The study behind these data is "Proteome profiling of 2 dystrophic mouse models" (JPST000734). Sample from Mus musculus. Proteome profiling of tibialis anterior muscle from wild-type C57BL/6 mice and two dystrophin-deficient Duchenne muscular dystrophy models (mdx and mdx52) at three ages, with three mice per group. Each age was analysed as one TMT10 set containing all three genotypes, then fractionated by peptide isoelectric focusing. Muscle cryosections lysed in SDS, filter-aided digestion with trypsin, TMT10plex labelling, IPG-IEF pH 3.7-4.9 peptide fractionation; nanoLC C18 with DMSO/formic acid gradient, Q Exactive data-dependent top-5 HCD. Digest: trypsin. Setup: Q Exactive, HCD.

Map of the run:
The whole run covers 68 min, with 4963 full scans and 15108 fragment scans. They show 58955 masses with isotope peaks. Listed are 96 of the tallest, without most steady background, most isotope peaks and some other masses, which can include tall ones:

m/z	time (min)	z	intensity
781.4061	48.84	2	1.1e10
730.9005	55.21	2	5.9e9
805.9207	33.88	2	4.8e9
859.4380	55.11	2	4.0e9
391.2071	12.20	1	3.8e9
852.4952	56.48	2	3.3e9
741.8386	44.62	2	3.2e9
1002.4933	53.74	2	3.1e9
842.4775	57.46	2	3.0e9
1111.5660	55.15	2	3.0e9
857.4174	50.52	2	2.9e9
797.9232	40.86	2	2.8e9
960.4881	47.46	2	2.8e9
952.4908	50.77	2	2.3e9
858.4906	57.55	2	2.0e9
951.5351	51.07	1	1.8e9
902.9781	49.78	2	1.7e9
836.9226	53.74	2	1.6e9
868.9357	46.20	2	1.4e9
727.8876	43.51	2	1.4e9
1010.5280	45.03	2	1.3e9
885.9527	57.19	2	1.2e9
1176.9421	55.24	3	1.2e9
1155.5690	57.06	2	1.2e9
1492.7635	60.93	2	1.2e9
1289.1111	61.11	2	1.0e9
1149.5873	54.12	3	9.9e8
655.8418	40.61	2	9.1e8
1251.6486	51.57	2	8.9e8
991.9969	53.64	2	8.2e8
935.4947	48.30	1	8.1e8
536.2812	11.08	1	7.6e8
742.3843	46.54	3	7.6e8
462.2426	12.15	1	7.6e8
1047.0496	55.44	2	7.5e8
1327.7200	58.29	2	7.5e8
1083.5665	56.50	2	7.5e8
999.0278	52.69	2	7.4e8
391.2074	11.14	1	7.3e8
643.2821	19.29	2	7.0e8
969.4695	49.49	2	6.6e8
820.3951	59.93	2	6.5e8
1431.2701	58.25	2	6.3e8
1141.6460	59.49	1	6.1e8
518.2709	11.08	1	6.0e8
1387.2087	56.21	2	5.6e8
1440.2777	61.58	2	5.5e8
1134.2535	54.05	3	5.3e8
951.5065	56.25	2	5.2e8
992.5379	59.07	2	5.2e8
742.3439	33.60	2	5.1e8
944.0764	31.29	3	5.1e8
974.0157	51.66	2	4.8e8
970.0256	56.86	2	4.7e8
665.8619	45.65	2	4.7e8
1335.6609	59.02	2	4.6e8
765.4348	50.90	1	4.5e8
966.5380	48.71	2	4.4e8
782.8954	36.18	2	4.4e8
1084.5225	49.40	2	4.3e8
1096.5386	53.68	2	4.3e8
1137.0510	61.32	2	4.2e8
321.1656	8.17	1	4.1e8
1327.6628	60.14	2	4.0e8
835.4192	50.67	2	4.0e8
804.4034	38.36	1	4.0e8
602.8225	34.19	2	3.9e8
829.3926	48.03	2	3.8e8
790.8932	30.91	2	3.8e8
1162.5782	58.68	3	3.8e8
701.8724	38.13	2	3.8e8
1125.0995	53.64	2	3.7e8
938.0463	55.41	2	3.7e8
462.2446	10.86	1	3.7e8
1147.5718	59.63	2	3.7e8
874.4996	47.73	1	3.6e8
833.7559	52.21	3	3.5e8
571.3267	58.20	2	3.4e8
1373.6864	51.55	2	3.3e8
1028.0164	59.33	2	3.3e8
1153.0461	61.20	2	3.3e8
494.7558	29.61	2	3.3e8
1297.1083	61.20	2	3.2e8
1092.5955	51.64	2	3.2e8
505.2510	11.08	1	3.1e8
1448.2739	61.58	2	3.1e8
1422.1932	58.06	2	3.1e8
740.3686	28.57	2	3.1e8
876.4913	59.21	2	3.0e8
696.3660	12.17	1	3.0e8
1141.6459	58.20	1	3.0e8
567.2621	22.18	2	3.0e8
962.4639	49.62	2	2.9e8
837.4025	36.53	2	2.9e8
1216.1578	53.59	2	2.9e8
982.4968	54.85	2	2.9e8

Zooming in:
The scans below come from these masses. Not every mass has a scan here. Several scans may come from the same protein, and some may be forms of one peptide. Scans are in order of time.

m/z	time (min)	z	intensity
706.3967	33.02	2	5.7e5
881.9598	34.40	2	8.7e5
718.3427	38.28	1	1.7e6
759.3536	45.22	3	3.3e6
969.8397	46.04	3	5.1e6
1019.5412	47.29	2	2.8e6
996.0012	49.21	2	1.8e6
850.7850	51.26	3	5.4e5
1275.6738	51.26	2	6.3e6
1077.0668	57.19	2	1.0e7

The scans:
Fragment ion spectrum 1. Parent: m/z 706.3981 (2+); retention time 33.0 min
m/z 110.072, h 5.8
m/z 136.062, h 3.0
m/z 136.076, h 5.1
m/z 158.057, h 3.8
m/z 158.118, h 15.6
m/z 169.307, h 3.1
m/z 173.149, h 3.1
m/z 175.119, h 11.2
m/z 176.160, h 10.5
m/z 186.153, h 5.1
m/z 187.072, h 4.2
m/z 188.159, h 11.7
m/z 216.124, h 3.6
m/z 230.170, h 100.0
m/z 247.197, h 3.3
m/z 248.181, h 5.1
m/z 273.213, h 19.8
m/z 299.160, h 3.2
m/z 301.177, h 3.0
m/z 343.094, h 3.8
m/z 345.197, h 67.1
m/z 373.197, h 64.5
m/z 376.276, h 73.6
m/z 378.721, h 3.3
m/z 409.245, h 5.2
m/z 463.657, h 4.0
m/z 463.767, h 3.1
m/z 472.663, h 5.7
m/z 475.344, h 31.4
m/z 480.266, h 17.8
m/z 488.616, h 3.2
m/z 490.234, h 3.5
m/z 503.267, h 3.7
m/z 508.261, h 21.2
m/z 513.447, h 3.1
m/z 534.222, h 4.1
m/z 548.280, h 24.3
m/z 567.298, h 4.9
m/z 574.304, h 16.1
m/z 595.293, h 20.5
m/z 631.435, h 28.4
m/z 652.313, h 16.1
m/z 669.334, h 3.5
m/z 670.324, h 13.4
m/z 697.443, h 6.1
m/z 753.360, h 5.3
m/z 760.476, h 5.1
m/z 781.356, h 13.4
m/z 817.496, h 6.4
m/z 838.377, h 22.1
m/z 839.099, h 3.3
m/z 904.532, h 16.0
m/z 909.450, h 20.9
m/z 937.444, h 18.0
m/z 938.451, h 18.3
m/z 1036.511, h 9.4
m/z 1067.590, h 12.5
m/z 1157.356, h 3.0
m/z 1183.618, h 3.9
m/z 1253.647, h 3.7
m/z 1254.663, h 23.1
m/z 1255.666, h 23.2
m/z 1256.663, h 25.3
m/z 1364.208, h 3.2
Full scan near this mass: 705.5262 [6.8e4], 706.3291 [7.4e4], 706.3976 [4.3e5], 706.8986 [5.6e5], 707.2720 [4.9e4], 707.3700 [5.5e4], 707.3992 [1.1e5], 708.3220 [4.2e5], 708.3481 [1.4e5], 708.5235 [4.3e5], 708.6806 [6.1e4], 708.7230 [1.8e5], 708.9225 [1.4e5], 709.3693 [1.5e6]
Explained peaks: 376.276 [y1 +K[+229.1629]]; 475.344 [y2 +V]; 631.435 [y4 +GV]; 760.476 [y5 +Q[+0.9840]]; 817.496 [y6 +G]; 904.532 [y7 +S]; 1067.590 [y8 +Y]; 345.197 [b1 +[+229.1629]-D]; 508.261 [b2 +Y]; 595.293 [b3 +S]; 652.313 [b4 +G]; 781.356 [b5 +Q[+0.9840]]; 838.377 [b6 +G]; 937.444 [b7 +V]; 1036.511 [b8 +V]; 480.266 [a2]; 567.298 [a3]; 753.360 [a5]; 909.450 [a7]; 187.072 [internal GQ[+0.9840]]; 136.076 [immonium Y]; 230.170 [whole tag]; 938.451 [b7 isotope]
Ranking:
1) [+229.1629]-DYSGQ[+0.9840]GVVK[+229.1629] (99%)
Source protein: WD repeat-containing protein 1 (Wdr1, O88342)

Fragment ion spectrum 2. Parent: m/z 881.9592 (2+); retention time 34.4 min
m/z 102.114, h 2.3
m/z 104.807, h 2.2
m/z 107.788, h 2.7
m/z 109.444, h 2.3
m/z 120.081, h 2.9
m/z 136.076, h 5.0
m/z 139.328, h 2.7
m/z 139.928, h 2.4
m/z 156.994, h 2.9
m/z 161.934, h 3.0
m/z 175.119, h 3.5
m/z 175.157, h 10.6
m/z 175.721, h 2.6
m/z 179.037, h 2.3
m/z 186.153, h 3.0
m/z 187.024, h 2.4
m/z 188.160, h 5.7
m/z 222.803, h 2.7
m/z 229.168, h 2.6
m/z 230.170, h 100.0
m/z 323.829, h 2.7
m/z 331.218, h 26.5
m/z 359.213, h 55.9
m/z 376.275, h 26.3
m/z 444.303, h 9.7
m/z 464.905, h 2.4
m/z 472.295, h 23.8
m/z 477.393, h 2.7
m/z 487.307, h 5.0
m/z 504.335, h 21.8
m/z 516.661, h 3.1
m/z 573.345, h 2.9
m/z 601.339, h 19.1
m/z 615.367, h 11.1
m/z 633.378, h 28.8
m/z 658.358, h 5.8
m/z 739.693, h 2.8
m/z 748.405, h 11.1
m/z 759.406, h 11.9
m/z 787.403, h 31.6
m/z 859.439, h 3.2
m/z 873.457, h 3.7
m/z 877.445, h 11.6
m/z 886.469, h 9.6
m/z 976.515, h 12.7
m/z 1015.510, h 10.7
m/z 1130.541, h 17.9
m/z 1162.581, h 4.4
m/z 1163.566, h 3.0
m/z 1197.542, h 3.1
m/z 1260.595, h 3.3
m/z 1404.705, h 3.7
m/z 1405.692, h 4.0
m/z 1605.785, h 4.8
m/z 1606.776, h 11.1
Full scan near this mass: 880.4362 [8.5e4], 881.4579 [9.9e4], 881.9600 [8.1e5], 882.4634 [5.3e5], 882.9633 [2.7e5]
Explained peaks: 376.275 [y1 +K[+229.1629]]; 504.335 [y2 +Q]; 633.378 [y3 +E]; 748.405 [y4 +N[+0.9840]]; 877.445 [y5 +E]; 976.515 [y6 +V]; 1162.581 [y8 +GE]; 1404.705 [y10 +LE]; 359.213 [b1 +[+229.1629]-E]; 472.295 [b2 +L]; 601.339 [b3 +E]; 658.358 [b4 +G]; 787.403 [b5 +E]; 886.469 [b6 +V]; 1015.510 [b7 +E]; 1130.541 [b8 +N[+0.9840]]; 487.307 [y2-NH3]; 615.367 [y3-H2O]; 859.439 [y5-H2O]; 331.218 [a1]; 444.303 [a2]; 573.345 [a3]; 759.406 [a5]; 230.170 [whole tag]
Ranking:
1) [+229.1629]-ELEGEVEN[+0.9840]EQK[+229.1629] (99%)
Source protein: Myosin-1 (Myh1, Q5SX40) (or a close relative)

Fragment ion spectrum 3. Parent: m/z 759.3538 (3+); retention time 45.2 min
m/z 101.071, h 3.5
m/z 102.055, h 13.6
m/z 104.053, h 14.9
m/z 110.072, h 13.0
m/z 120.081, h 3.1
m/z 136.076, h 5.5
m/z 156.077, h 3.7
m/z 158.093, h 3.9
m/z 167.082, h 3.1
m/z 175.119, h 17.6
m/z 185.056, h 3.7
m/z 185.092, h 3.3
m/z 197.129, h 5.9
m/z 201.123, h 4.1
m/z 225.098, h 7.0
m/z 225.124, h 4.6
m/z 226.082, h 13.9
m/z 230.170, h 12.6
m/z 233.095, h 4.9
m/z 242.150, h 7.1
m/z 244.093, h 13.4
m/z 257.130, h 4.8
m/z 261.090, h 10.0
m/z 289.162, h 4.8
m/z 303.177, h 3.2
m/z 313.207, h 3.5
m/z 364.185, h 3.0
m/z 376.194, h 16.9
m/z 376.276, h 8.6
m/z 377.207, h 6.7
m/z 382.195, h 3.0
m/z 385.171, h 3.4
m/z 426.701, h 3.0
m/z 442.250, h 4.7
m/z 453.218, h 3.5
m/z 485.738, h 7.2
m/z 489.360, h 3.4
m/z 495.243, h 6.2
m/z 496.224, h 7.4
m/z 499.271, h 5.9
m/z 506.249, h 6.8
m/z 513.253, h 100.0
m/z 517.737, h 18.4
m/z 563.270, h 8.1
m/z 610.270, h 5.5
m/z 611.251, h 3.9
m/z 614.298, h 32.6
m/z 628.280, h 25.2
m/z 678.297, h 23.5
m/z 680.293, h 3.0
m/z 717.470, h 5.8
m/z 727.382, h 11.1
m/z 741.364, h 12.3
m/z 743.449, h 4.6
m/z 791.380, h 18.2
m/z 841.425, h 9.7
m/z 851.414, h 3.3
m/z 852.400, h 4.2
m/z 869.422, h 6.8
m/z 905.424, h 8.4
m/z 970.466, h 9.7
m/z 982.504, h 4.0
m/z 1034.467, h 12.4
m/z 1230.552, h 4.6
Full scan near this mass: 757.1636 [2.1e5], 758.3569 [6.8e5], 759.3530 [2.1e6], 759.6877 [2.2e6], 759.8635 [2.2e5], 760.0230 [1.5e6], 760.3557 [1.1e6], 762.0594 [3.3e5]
Explained peaks: 175.119 [y1 +R]; 289.162 [y2 +N]; 376.194 [y3 +S]; 513.253 [y4 +H]; 257.130 [y4²⁺]; 628.280 [y5 +N[+0.9840]]; 741.364 [y6 +L]; 869.422 [y7 +Q]; 982.504 [y8 +I]; 377.207 [b1 +[+229.1629]-M[+15.9949]]; 506.249 [b2 +E]; 563.270 [b3 +G]; 678.297 [b4 +D]; 791.380 [b5 +L]; 905.424 [b6 +N]; 1034.467 [b7 +E]; 158.093 [y1-NH3]; 495.243 [y4-H2O]; 496.224 [y4-NH3]; 610.270 [y5-H2O]; 611.251 [y5-NH3]; 851.414 [y7-H2O]; 852.400 [y7-NH3]; 426.701 [y7-NH3²⁺]; 442.250 [b2-CH4SO]; 499.271 [b3-CH4SO]; 614.298 [b4-CH4SO]; 727.382 [b5-CH4SO]; 841.425 [b6-CH4SO]; 970.466 [b7-CH4SO]; 1230.552 [b9-CH4SO]; 225.098 [internal HS]; 226.082 [internal NE-H2O]; 233.095 [internal EM-CO]; 242.150 [internal IQ]; 244.093 [internal NE]; 261.090 [internal EM]; 101.071 [immonium Q]; 102.055 [immonium E]; 104.053 [immonium M]; 110.072 [immonium H]; 230.170 [whole tag]
Ranking:
1) [+229.1629]-M[+15.9949]EGDLNEMEIQLN[+0.9840]HSNR (99%)
Source protein: Myosin-1 (Myh1, Q5SX40) (or a close relative)

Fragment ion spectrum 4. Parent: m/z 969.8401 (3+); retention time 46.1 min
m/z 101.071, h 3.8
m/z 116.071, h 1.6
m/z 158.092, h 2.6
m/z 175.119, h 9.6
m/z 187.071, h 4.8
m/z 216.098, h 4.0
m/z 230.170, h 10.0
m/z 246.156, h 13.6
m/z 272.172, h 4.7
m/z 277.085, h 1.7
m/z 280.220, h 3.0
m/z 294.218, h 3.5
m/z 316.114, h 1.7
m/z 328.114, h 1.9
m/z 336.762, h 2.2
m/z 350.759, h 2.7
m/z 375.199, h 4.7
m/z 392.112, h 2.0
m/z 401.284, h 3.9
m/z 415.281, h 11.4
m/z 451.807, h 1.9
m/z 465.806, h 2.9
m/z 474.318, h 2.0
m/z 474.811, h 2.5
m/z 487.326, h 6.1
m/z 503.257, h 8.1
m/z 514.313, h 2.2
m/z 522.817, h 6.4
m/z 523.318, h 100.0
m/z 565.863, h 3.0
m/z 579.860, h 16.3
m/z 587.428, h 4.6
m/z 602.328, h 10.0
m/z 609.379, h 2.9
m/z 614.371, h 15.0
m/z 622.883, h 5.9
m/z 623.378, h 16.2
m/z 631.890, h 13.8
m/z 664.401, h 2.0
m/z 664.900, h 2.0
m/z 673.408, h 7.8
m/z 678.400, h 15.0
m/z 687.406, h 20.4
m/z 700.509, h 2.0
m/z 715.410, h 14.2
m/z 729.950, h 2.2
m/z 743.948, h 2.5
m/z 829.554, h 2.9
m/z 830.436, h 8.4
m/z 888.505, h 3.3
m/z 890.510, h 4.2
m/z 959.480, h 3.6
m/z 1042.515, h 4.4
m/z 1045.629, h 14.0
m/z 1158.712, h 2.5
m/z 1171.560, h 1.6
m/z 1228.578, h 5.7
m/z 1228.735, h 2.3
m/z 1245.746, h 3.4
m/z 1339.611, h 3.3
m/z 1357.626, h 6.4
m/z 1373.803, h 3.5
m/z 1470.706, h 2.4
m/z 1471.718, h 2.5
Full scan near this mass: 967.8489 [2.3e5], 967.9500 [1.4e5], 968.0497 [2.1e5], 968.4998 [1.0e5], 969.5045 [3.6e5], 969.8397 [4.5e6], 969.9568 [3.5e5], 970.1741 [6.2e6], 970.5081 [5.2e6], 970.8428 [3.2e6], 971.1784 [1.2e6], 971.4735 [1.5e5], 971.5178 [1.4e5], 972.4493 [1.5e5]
Explained peaks: 175.119 [y1 +R]; 246.156 [y2 +A]; 375.199 [y3 +E]; 503.257 [y4 +Q]; 602.328 [y5 +V]; 715.410 [y6 +I]; 830.436 [y7 +D]; 959.480 [y8 +E]; 587.428 [b1 +[+229.1629]-K[+229.1629]]; 294.218 [b1²⁺]; 700.509 [b2 +L]; 350.759 [b2²⁺]; 829.554 [b3 +E]; 415.281 [b3²⁺]; 465.806 [b4²⁺ +T]; 1045.629 [b5 +D]; 523.318 [b5²⁺]; 1158.712 [b6 +I]; 579.860 [b6²⁺]; 1245.746 [b7 +S]; 623.378 [b7²⁺]; 1373.803 [b8 +Q]; 687.406 [b8²⁺]; 743.948 [b9²⁺ +I]; 158.092 [y1-NH3]; 1042.515 [y9-CH4SO]; 1171.560 [y10-CH4SO]; 1228.578 [y11-CH4SO]; 1357.626 [y12-CH4SO]; 1470.706 [y13-CH4SO]; 514.313 [b5-H2O²⁺]; 614.371 [b7-H2O²⁺]; 678.400 [b8-H2O²⁺]; 187.071 [internal Q[+0.9840]G]; 216.098 [internal SQ]; 277.085 [internal EM[+15.9949]]; 316.114 [internal Q[+0.9840]GE]; 392.112 [internal M[+15.9949]ED]; 101.071 [immonium Q]; 230.170 [whole tag]; 1471.718 [y13-CH4SO isotope]
Ranking:
1) [+229.1629]-K[+229.1629]LETDISQIQ[+0.9840]GEM[+15.9949]EDIVQEAR (75%)
2) [+229.1629]-K[+229.1629]LETDISQIQGEM[+15.9949]EDIVQEAR picked at isotope +1 (20%)
Either deamidation, or the instrument picked a heavier isotope.
Source protein: Myosin-1 (Myh1, Q5SX40) (or a close relative)

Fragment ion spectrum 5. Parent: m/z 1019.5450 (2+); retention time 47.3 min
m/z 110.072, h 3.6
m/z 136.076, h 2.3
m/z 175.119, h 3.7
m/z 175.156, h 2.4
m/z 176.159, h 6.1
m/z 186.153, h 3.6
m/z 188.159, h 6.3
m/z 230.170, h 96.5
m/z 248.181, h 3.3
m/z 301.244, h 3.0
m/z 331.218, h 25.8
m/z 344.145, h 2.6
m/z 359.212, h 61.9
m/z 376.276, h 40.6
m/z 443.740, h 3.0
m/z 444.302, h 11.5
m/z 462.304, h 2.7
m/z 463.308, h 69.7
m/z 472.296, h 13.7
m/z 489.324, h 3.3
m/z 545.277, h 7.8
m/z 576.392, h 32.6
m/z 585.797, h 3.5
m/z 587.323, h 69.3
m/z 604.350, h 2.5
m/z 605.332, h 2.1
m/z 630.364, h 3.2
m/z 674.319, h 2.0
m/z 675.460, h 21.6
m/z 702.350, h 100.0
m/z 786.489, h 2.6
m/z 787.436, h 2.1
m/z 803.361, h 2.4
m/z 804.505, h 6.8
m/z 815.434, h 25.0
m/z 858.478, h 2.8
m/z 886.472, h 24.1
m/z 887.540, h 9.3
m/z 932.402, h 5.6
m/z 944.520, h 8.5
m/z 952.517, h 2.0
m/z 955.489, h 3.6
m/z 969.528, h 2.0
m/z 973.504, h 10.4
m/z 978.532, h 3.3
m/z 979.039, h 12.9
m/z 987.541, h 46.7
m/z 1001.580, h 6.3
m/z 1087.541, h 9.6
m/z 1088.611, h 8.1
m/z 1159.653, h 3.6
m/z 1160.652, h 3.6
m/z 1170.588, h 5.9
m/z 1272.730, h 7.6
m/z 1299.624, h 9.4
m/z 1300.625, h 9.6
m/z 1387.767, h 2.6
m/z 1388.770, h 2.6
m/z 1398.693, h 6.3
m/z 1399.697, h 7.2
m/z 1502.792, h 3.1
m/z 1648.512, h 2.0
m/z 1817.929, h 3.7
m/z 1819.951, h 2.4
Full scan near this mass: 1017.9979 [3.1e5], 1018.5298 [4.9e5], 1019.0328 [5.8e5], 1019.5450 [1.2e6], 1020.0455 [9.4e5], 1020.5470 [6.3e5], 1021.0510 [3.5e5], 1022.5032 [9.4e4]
Explained peaks: 376.276 [y1 +K[+229.1629]]; 463.308 [y2 +S]; 576.392 [y3 +I]; 675.460 [y4 +V]; 804.505 [y5 +E]; 359.212 [b1 +[+229.1629]-E]; 472.296 [b2 +I]; 587.323 [b3 +D]; 702.350 [b4 +D]; 815.434 [b5 +L]; 886.472 [b6 +A]; 973.504 [b7 +S]; 1087.541 [b8 +N]; 786.489 [y5-H2O]; 887.540 [y6-CH4SO]; 1001.580 [y7-CH4SO]; 1088.611 [y8-CH4SO]; 1159.653 [y9-CH4SO]; 1272.730 [y10-CH4SO]; 1387.767 [y11-CH4SO]; 1502.792 [y12-CH4SO]; 955.489 [b7-H2O]; 1170.588 [b9-CH4SO]; 1299.624 [b10-CH4SO]; 1398.693 [b11-CH4SO]; 331.218 [a1]; 444.302 [a2]; 787.436 [a5]; 858.478 [a6]; 987.541 [precursor-CH4SO²⁺]; 344.145 [internal IDD]; 230.170 [whole tag]; 1160.652 [y9-CH4SO isotope]; 1300.625 [b10-CH4SO isotope]; 1388.770 [y11-CH4SO isotope]; 1399.697 [b11-CH4SO isotope]
Ranking:
1) [+229.1629]-EIDDLASNM[+15.9949]EVISK[+229.1629] (99%)
Source protein: Myosin-1 (Myh1, Q5SX40)

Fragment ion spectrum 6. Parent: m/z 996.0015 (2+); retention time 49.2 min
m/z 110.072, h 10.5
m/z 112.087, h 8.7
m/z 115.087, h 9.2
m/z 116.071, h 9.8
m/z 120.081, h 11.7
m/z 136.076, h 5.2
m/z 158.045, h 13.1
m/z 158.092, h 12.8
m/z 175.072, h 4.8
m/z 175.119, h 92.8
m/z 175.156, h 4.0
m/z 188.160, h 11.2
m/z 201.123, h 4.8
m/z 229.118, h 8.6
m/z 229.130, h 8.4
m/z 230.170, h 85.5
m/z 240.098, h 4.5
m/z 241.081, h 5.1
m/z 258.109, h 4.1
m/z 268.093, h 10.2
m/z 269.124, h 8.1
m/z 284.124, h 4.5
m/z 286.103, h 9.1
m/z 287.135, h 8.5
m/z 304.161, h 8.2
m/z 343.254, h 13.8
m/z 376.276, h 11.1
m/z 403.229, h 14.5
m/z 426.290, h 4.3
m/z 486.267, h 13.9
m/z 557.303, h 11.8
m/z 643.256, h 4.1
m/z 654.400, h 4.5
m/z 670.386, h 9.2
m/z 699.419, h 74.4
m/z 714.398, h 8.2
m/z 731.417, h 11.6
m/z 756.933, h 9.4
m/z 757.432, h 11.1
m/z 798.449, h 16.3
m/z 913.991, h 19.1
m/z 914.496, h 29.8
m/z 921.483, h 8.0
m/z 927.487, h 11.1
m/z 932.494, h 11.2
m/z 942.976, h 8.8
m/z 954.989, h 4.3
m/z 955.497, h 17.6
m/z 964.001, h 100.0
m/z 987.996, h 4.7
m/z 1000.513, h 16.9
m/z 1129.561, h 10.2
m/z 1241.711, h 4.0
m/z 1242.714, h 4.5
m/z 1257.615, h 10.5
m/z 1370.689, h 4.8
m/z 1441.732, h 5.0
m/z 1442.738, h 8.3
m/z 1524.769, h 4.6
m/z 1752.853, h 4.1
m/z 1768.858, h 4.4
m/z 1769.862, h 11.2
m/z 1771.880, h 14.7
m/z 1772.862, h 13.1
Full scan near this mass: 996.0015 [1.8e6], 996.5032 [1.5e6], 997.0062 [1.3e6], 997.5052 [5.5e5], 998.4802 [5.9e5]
Explained peaks: 175.119 [y1 +R]; 304.161 [y2 +E]; 403.229 [y3 +V]; 1000.513 [b6]; 1129.561 [b7 +E]; 1257.615 [b8 +Q]; 1370.689 [b9 +L]; 1441.732 [b10 +A]; 158.092 [y1-NH3]; 287.135 [y2-NH3]; 486.267 [y4-CH4SO]; 557.303 [y5-CH4SO]; 670.386 [y6-CH4SO]; 798.449 [y7-CH4SO]; 927.487 [y8-CH4SO]; 1524.769 [b11-CH4SO]; 964.001 [precursor-CH4SO²⁺]; 112.087 [immonium R-NH3]; 230.170 [whole tag]; 1442.738 [b10 isotope]
Ranking:
1) [+229.1629]-GQEDLK[+100.0160]EQLAM[+15.9949]VER (90%)
Source protein: Myosin-1 (Myh1, Q5SX40) (or a close relative)

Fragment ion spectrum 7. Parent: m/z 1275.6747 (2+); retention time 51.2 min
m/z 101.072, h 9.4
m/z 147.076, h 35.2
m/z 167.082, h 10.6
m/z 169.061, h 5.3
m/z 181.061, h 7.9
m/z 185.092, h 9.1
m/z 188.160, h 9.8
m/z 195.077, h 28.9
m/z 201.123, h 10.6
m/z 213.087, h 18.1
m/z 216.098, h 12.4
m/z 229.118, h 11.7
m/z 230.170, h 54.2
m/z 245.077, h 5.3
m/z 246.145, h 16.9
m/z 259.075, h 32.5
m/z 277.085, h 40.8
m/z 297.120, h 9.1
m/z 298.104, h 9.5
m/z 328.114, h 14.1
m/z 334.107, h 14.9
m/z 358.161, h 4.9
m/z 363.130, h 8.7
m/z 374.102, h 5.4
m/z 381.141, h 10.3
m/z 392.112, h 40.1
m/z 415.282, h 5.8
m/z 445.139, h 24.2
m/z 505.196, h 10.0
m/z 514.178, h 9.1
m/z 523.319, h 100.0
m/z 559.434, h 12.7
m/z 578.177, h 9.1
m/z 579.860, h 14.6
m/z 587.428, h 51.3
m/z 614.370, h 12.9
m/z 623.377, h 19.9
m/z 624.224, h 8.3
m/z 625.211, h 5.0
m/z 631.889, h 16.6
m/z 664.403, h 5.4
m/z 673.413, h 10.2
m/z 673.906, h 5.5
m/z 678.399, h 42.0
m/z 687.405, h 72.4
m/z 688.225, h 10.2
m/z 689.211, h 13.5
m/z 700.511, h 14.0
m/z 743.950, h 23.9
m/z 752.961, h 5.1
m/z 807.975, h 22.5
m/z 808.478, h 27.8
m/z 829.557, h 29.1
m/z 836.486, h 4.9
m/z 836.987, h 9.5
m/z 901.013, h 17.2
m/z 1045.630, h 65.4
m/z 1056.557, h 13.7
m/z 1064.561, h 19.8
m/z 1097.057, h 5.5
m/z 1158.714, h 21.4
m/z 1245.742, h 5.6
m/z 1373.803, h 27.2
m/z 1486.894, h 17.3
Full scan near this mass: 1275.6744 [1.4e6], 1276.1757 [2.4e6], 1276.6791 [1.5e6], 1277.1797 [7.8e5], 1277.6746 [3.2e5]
Explained peaks: 147.076 [y1 +Q]; 246.145 [y2 +V]; 587.428 [b1 +[+229.1629]-K[+229.1629]]; 700.511 [b2 +L]; 829.557 [b3 +E]; 1045.630 [b5 +TD]; 1158.714 [b6 +I]; 1245.742 [b7 +S]; 1373.803 [b8 +Q]; 1486.894 [b9 +I]; 743.950 [b9²⁺]; 807.975 [b10²⁺ +Q]; 836.486 [b11²⁺ +G]; 901.013 [b12²⁺ +E]; 229.118 [y2-NH3]; 559.434 [a1]; 334.107 [internal GEM[+15.9949]]; 358.161 [internal EDI]; 374.102 [internal M[+15.9949]ED-H2O]; 392.112 [internal M[+15.9949]ED]; 505.196 [internal M[+15.9949]EDI]; 101.072 [immonium Q]; 230.170 [whole tag]; 808.478 [b10²⁺ isotope]; 836.987 [b11²⁺ isotope]
Ranking:
1) [+229.1629]-K[+229.1629]LETDISQIQGEM[+15.9949]EDIVQ (99%)
Source protein: Myosin-1 (Myh1, Q5SX40) (or a close relative)

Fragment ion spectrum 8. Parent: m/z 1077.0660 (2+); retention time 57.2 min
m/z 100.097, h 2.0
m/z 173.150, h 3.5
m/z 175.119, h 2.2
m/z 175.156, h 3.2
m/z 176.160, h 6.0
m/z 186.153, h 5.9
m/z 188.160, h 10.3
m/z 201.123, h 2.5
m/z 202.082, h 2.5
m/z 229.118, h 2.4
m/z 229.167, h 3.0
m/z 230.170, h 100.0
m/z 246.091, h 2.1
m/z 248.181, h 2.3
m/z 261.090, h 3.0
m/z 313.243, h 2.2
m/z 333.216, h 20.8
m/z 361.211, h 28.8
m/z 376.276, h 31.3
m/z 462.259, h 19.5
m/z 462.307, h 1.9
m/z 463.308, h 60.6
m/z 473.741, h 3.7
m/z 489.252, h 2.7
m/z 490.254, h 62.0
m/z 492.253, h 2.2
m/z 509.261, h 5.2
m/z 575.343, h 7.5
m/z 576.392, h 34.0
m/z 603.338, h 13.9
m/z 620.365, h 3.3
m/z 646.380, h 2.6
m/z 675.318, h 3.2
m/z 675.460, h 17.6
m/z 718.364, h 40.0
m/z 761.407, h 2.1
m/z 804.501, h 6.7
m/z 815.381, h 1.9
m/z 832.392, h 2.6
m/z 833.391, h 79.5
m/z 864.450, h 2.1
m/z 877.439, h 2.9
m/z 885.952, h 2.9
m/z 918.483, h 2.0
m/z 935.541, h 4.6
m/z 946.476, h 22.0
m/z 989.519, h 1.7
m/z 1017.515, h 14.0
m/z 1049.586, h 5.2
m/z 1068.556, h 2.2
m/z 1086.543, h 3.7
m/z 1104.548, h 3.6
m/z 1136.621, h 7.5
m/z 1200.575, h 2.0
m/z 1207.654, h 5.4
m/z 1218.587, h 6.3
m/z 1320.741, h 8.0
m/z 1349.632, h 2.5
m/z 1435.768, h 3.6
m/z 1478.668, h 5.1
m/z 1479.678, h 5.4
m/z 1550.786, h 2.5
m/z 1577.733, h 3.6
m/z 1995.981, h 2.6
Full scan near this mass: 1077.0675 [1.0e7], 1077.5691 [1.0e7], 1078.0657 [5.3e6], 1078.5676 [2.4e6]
Compared with scan 5, the neutral mass is about 115.04 Da heavier. The peaks in common include scan 5's y1, y2, y3, y4 and y5.
Explained peaks: 376.276 [y1 +K[+229.1629]]; 463.308 [y2 +S]; 576.392 [y3 +I]; 675.460 [y4 +V]; 804.501 [y5 +E]; 935.541 [y6 +M]; 1049.586 [y7 +N]; 1136.621 [y8 +S]; 1207.654 [y9 +A]; 1320.741 [y10 +L]; 1435.768 [y11 +D]; 1550.786 [y12 +D]; 361.211 [b1 +[+229.1629]-M]; 490.254 [b2 +E]; 603.338 [b3 +I]; 718.364 [b4 +D]; 833.391 [b5 +D]; 946.476 [b6 +L]; 1017.515 [b7 +A]; 1104.548 [b8 +S]; 1218.587 [b9 +N]; 1349.632 [b10 +M]; 1478.668 [b11 +E]; 1577.733 [b12 +V]; 815.381 [b5-H2O]; 1086.543 [b8-H2O]; 1200.575 [b9-H2O]; 333.216 [a1]; 462.259 [a2]; 575.343 [a3]; 918.483 [a6]; 989.519 [a7]; 1068.556 [precursor-NH3²⁺]; 201.123 [internal IS]; 202.082 [internal SN]; 229.118 [internal ID]; 246.091 [internal NM]; 261.090 [internal ME]; 230.170 [whole tag]; 1479.678 [b11 isotope]
Ranking:
1) [+229.1629]-MEIDDLASNMEVISK[+229.1629] (99%)
Source protein: Myosin-1 (Myh1, Q5SX40)

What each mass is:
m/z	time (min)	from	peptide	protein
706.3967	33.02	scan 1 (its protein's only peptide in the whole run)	[+229.1629]-DYSGQ[+0.9840]GVVK[+229.1629]	Wdr1 (rests on one peptide)
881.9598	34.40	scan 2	[+229.1629]-ELEGEVEN[+0.9840]EQK[+229.1629]	Myh1 (or a close relative)
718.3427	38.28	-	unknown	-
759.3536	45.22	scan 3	[+229.1629]-M[+15.9949]EGDLNEMEIQLN[+0.9840]HSNR	Myh1 (or a close relative)
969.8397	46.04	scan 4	[+229.1629]-K[+229.1629]LETDISQIQ[+0.9840]GEM[+15.9949]EDIVQEAR (uncertain)	Myh1 (or a close relative)
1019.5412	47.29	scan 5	[+229.1629]-EIDDLASNM[+15.9949]EVISK[+229.1629]	Myh1
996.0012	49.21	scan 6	[+229.1629]-GQEDLK[+100.0160]EQLAM[+15.9949]VER	Myh1 (or a close relative)
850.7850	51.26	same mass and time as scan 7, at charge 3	[+229.1629]-K[+229.1629]LETDISQIQGEM[+15.9949]EDIVQ	Myh1 (or a close relative)
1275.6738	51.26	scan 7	[+229.1629]-K[+229.1629]LETDISQIQGEM[+15.9949]EDIVQ	Myh1 (or a close relative)
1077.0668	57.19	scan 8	[+229.1629]-MEIDDLASNMEVISK[+229.1629]	Myh1

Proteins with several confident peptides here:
- Scans 2, 3, 4, 5, 6, 7 and 8: 7 peptides of Myosin-1 (Myh1, Q5SX40). These scans cover residues 1233-1247, 1625-1641, 1670-1683, 1736-1756 and 1828-1838 of its 1942 residues. 5 of the peptides could also come from a close relative.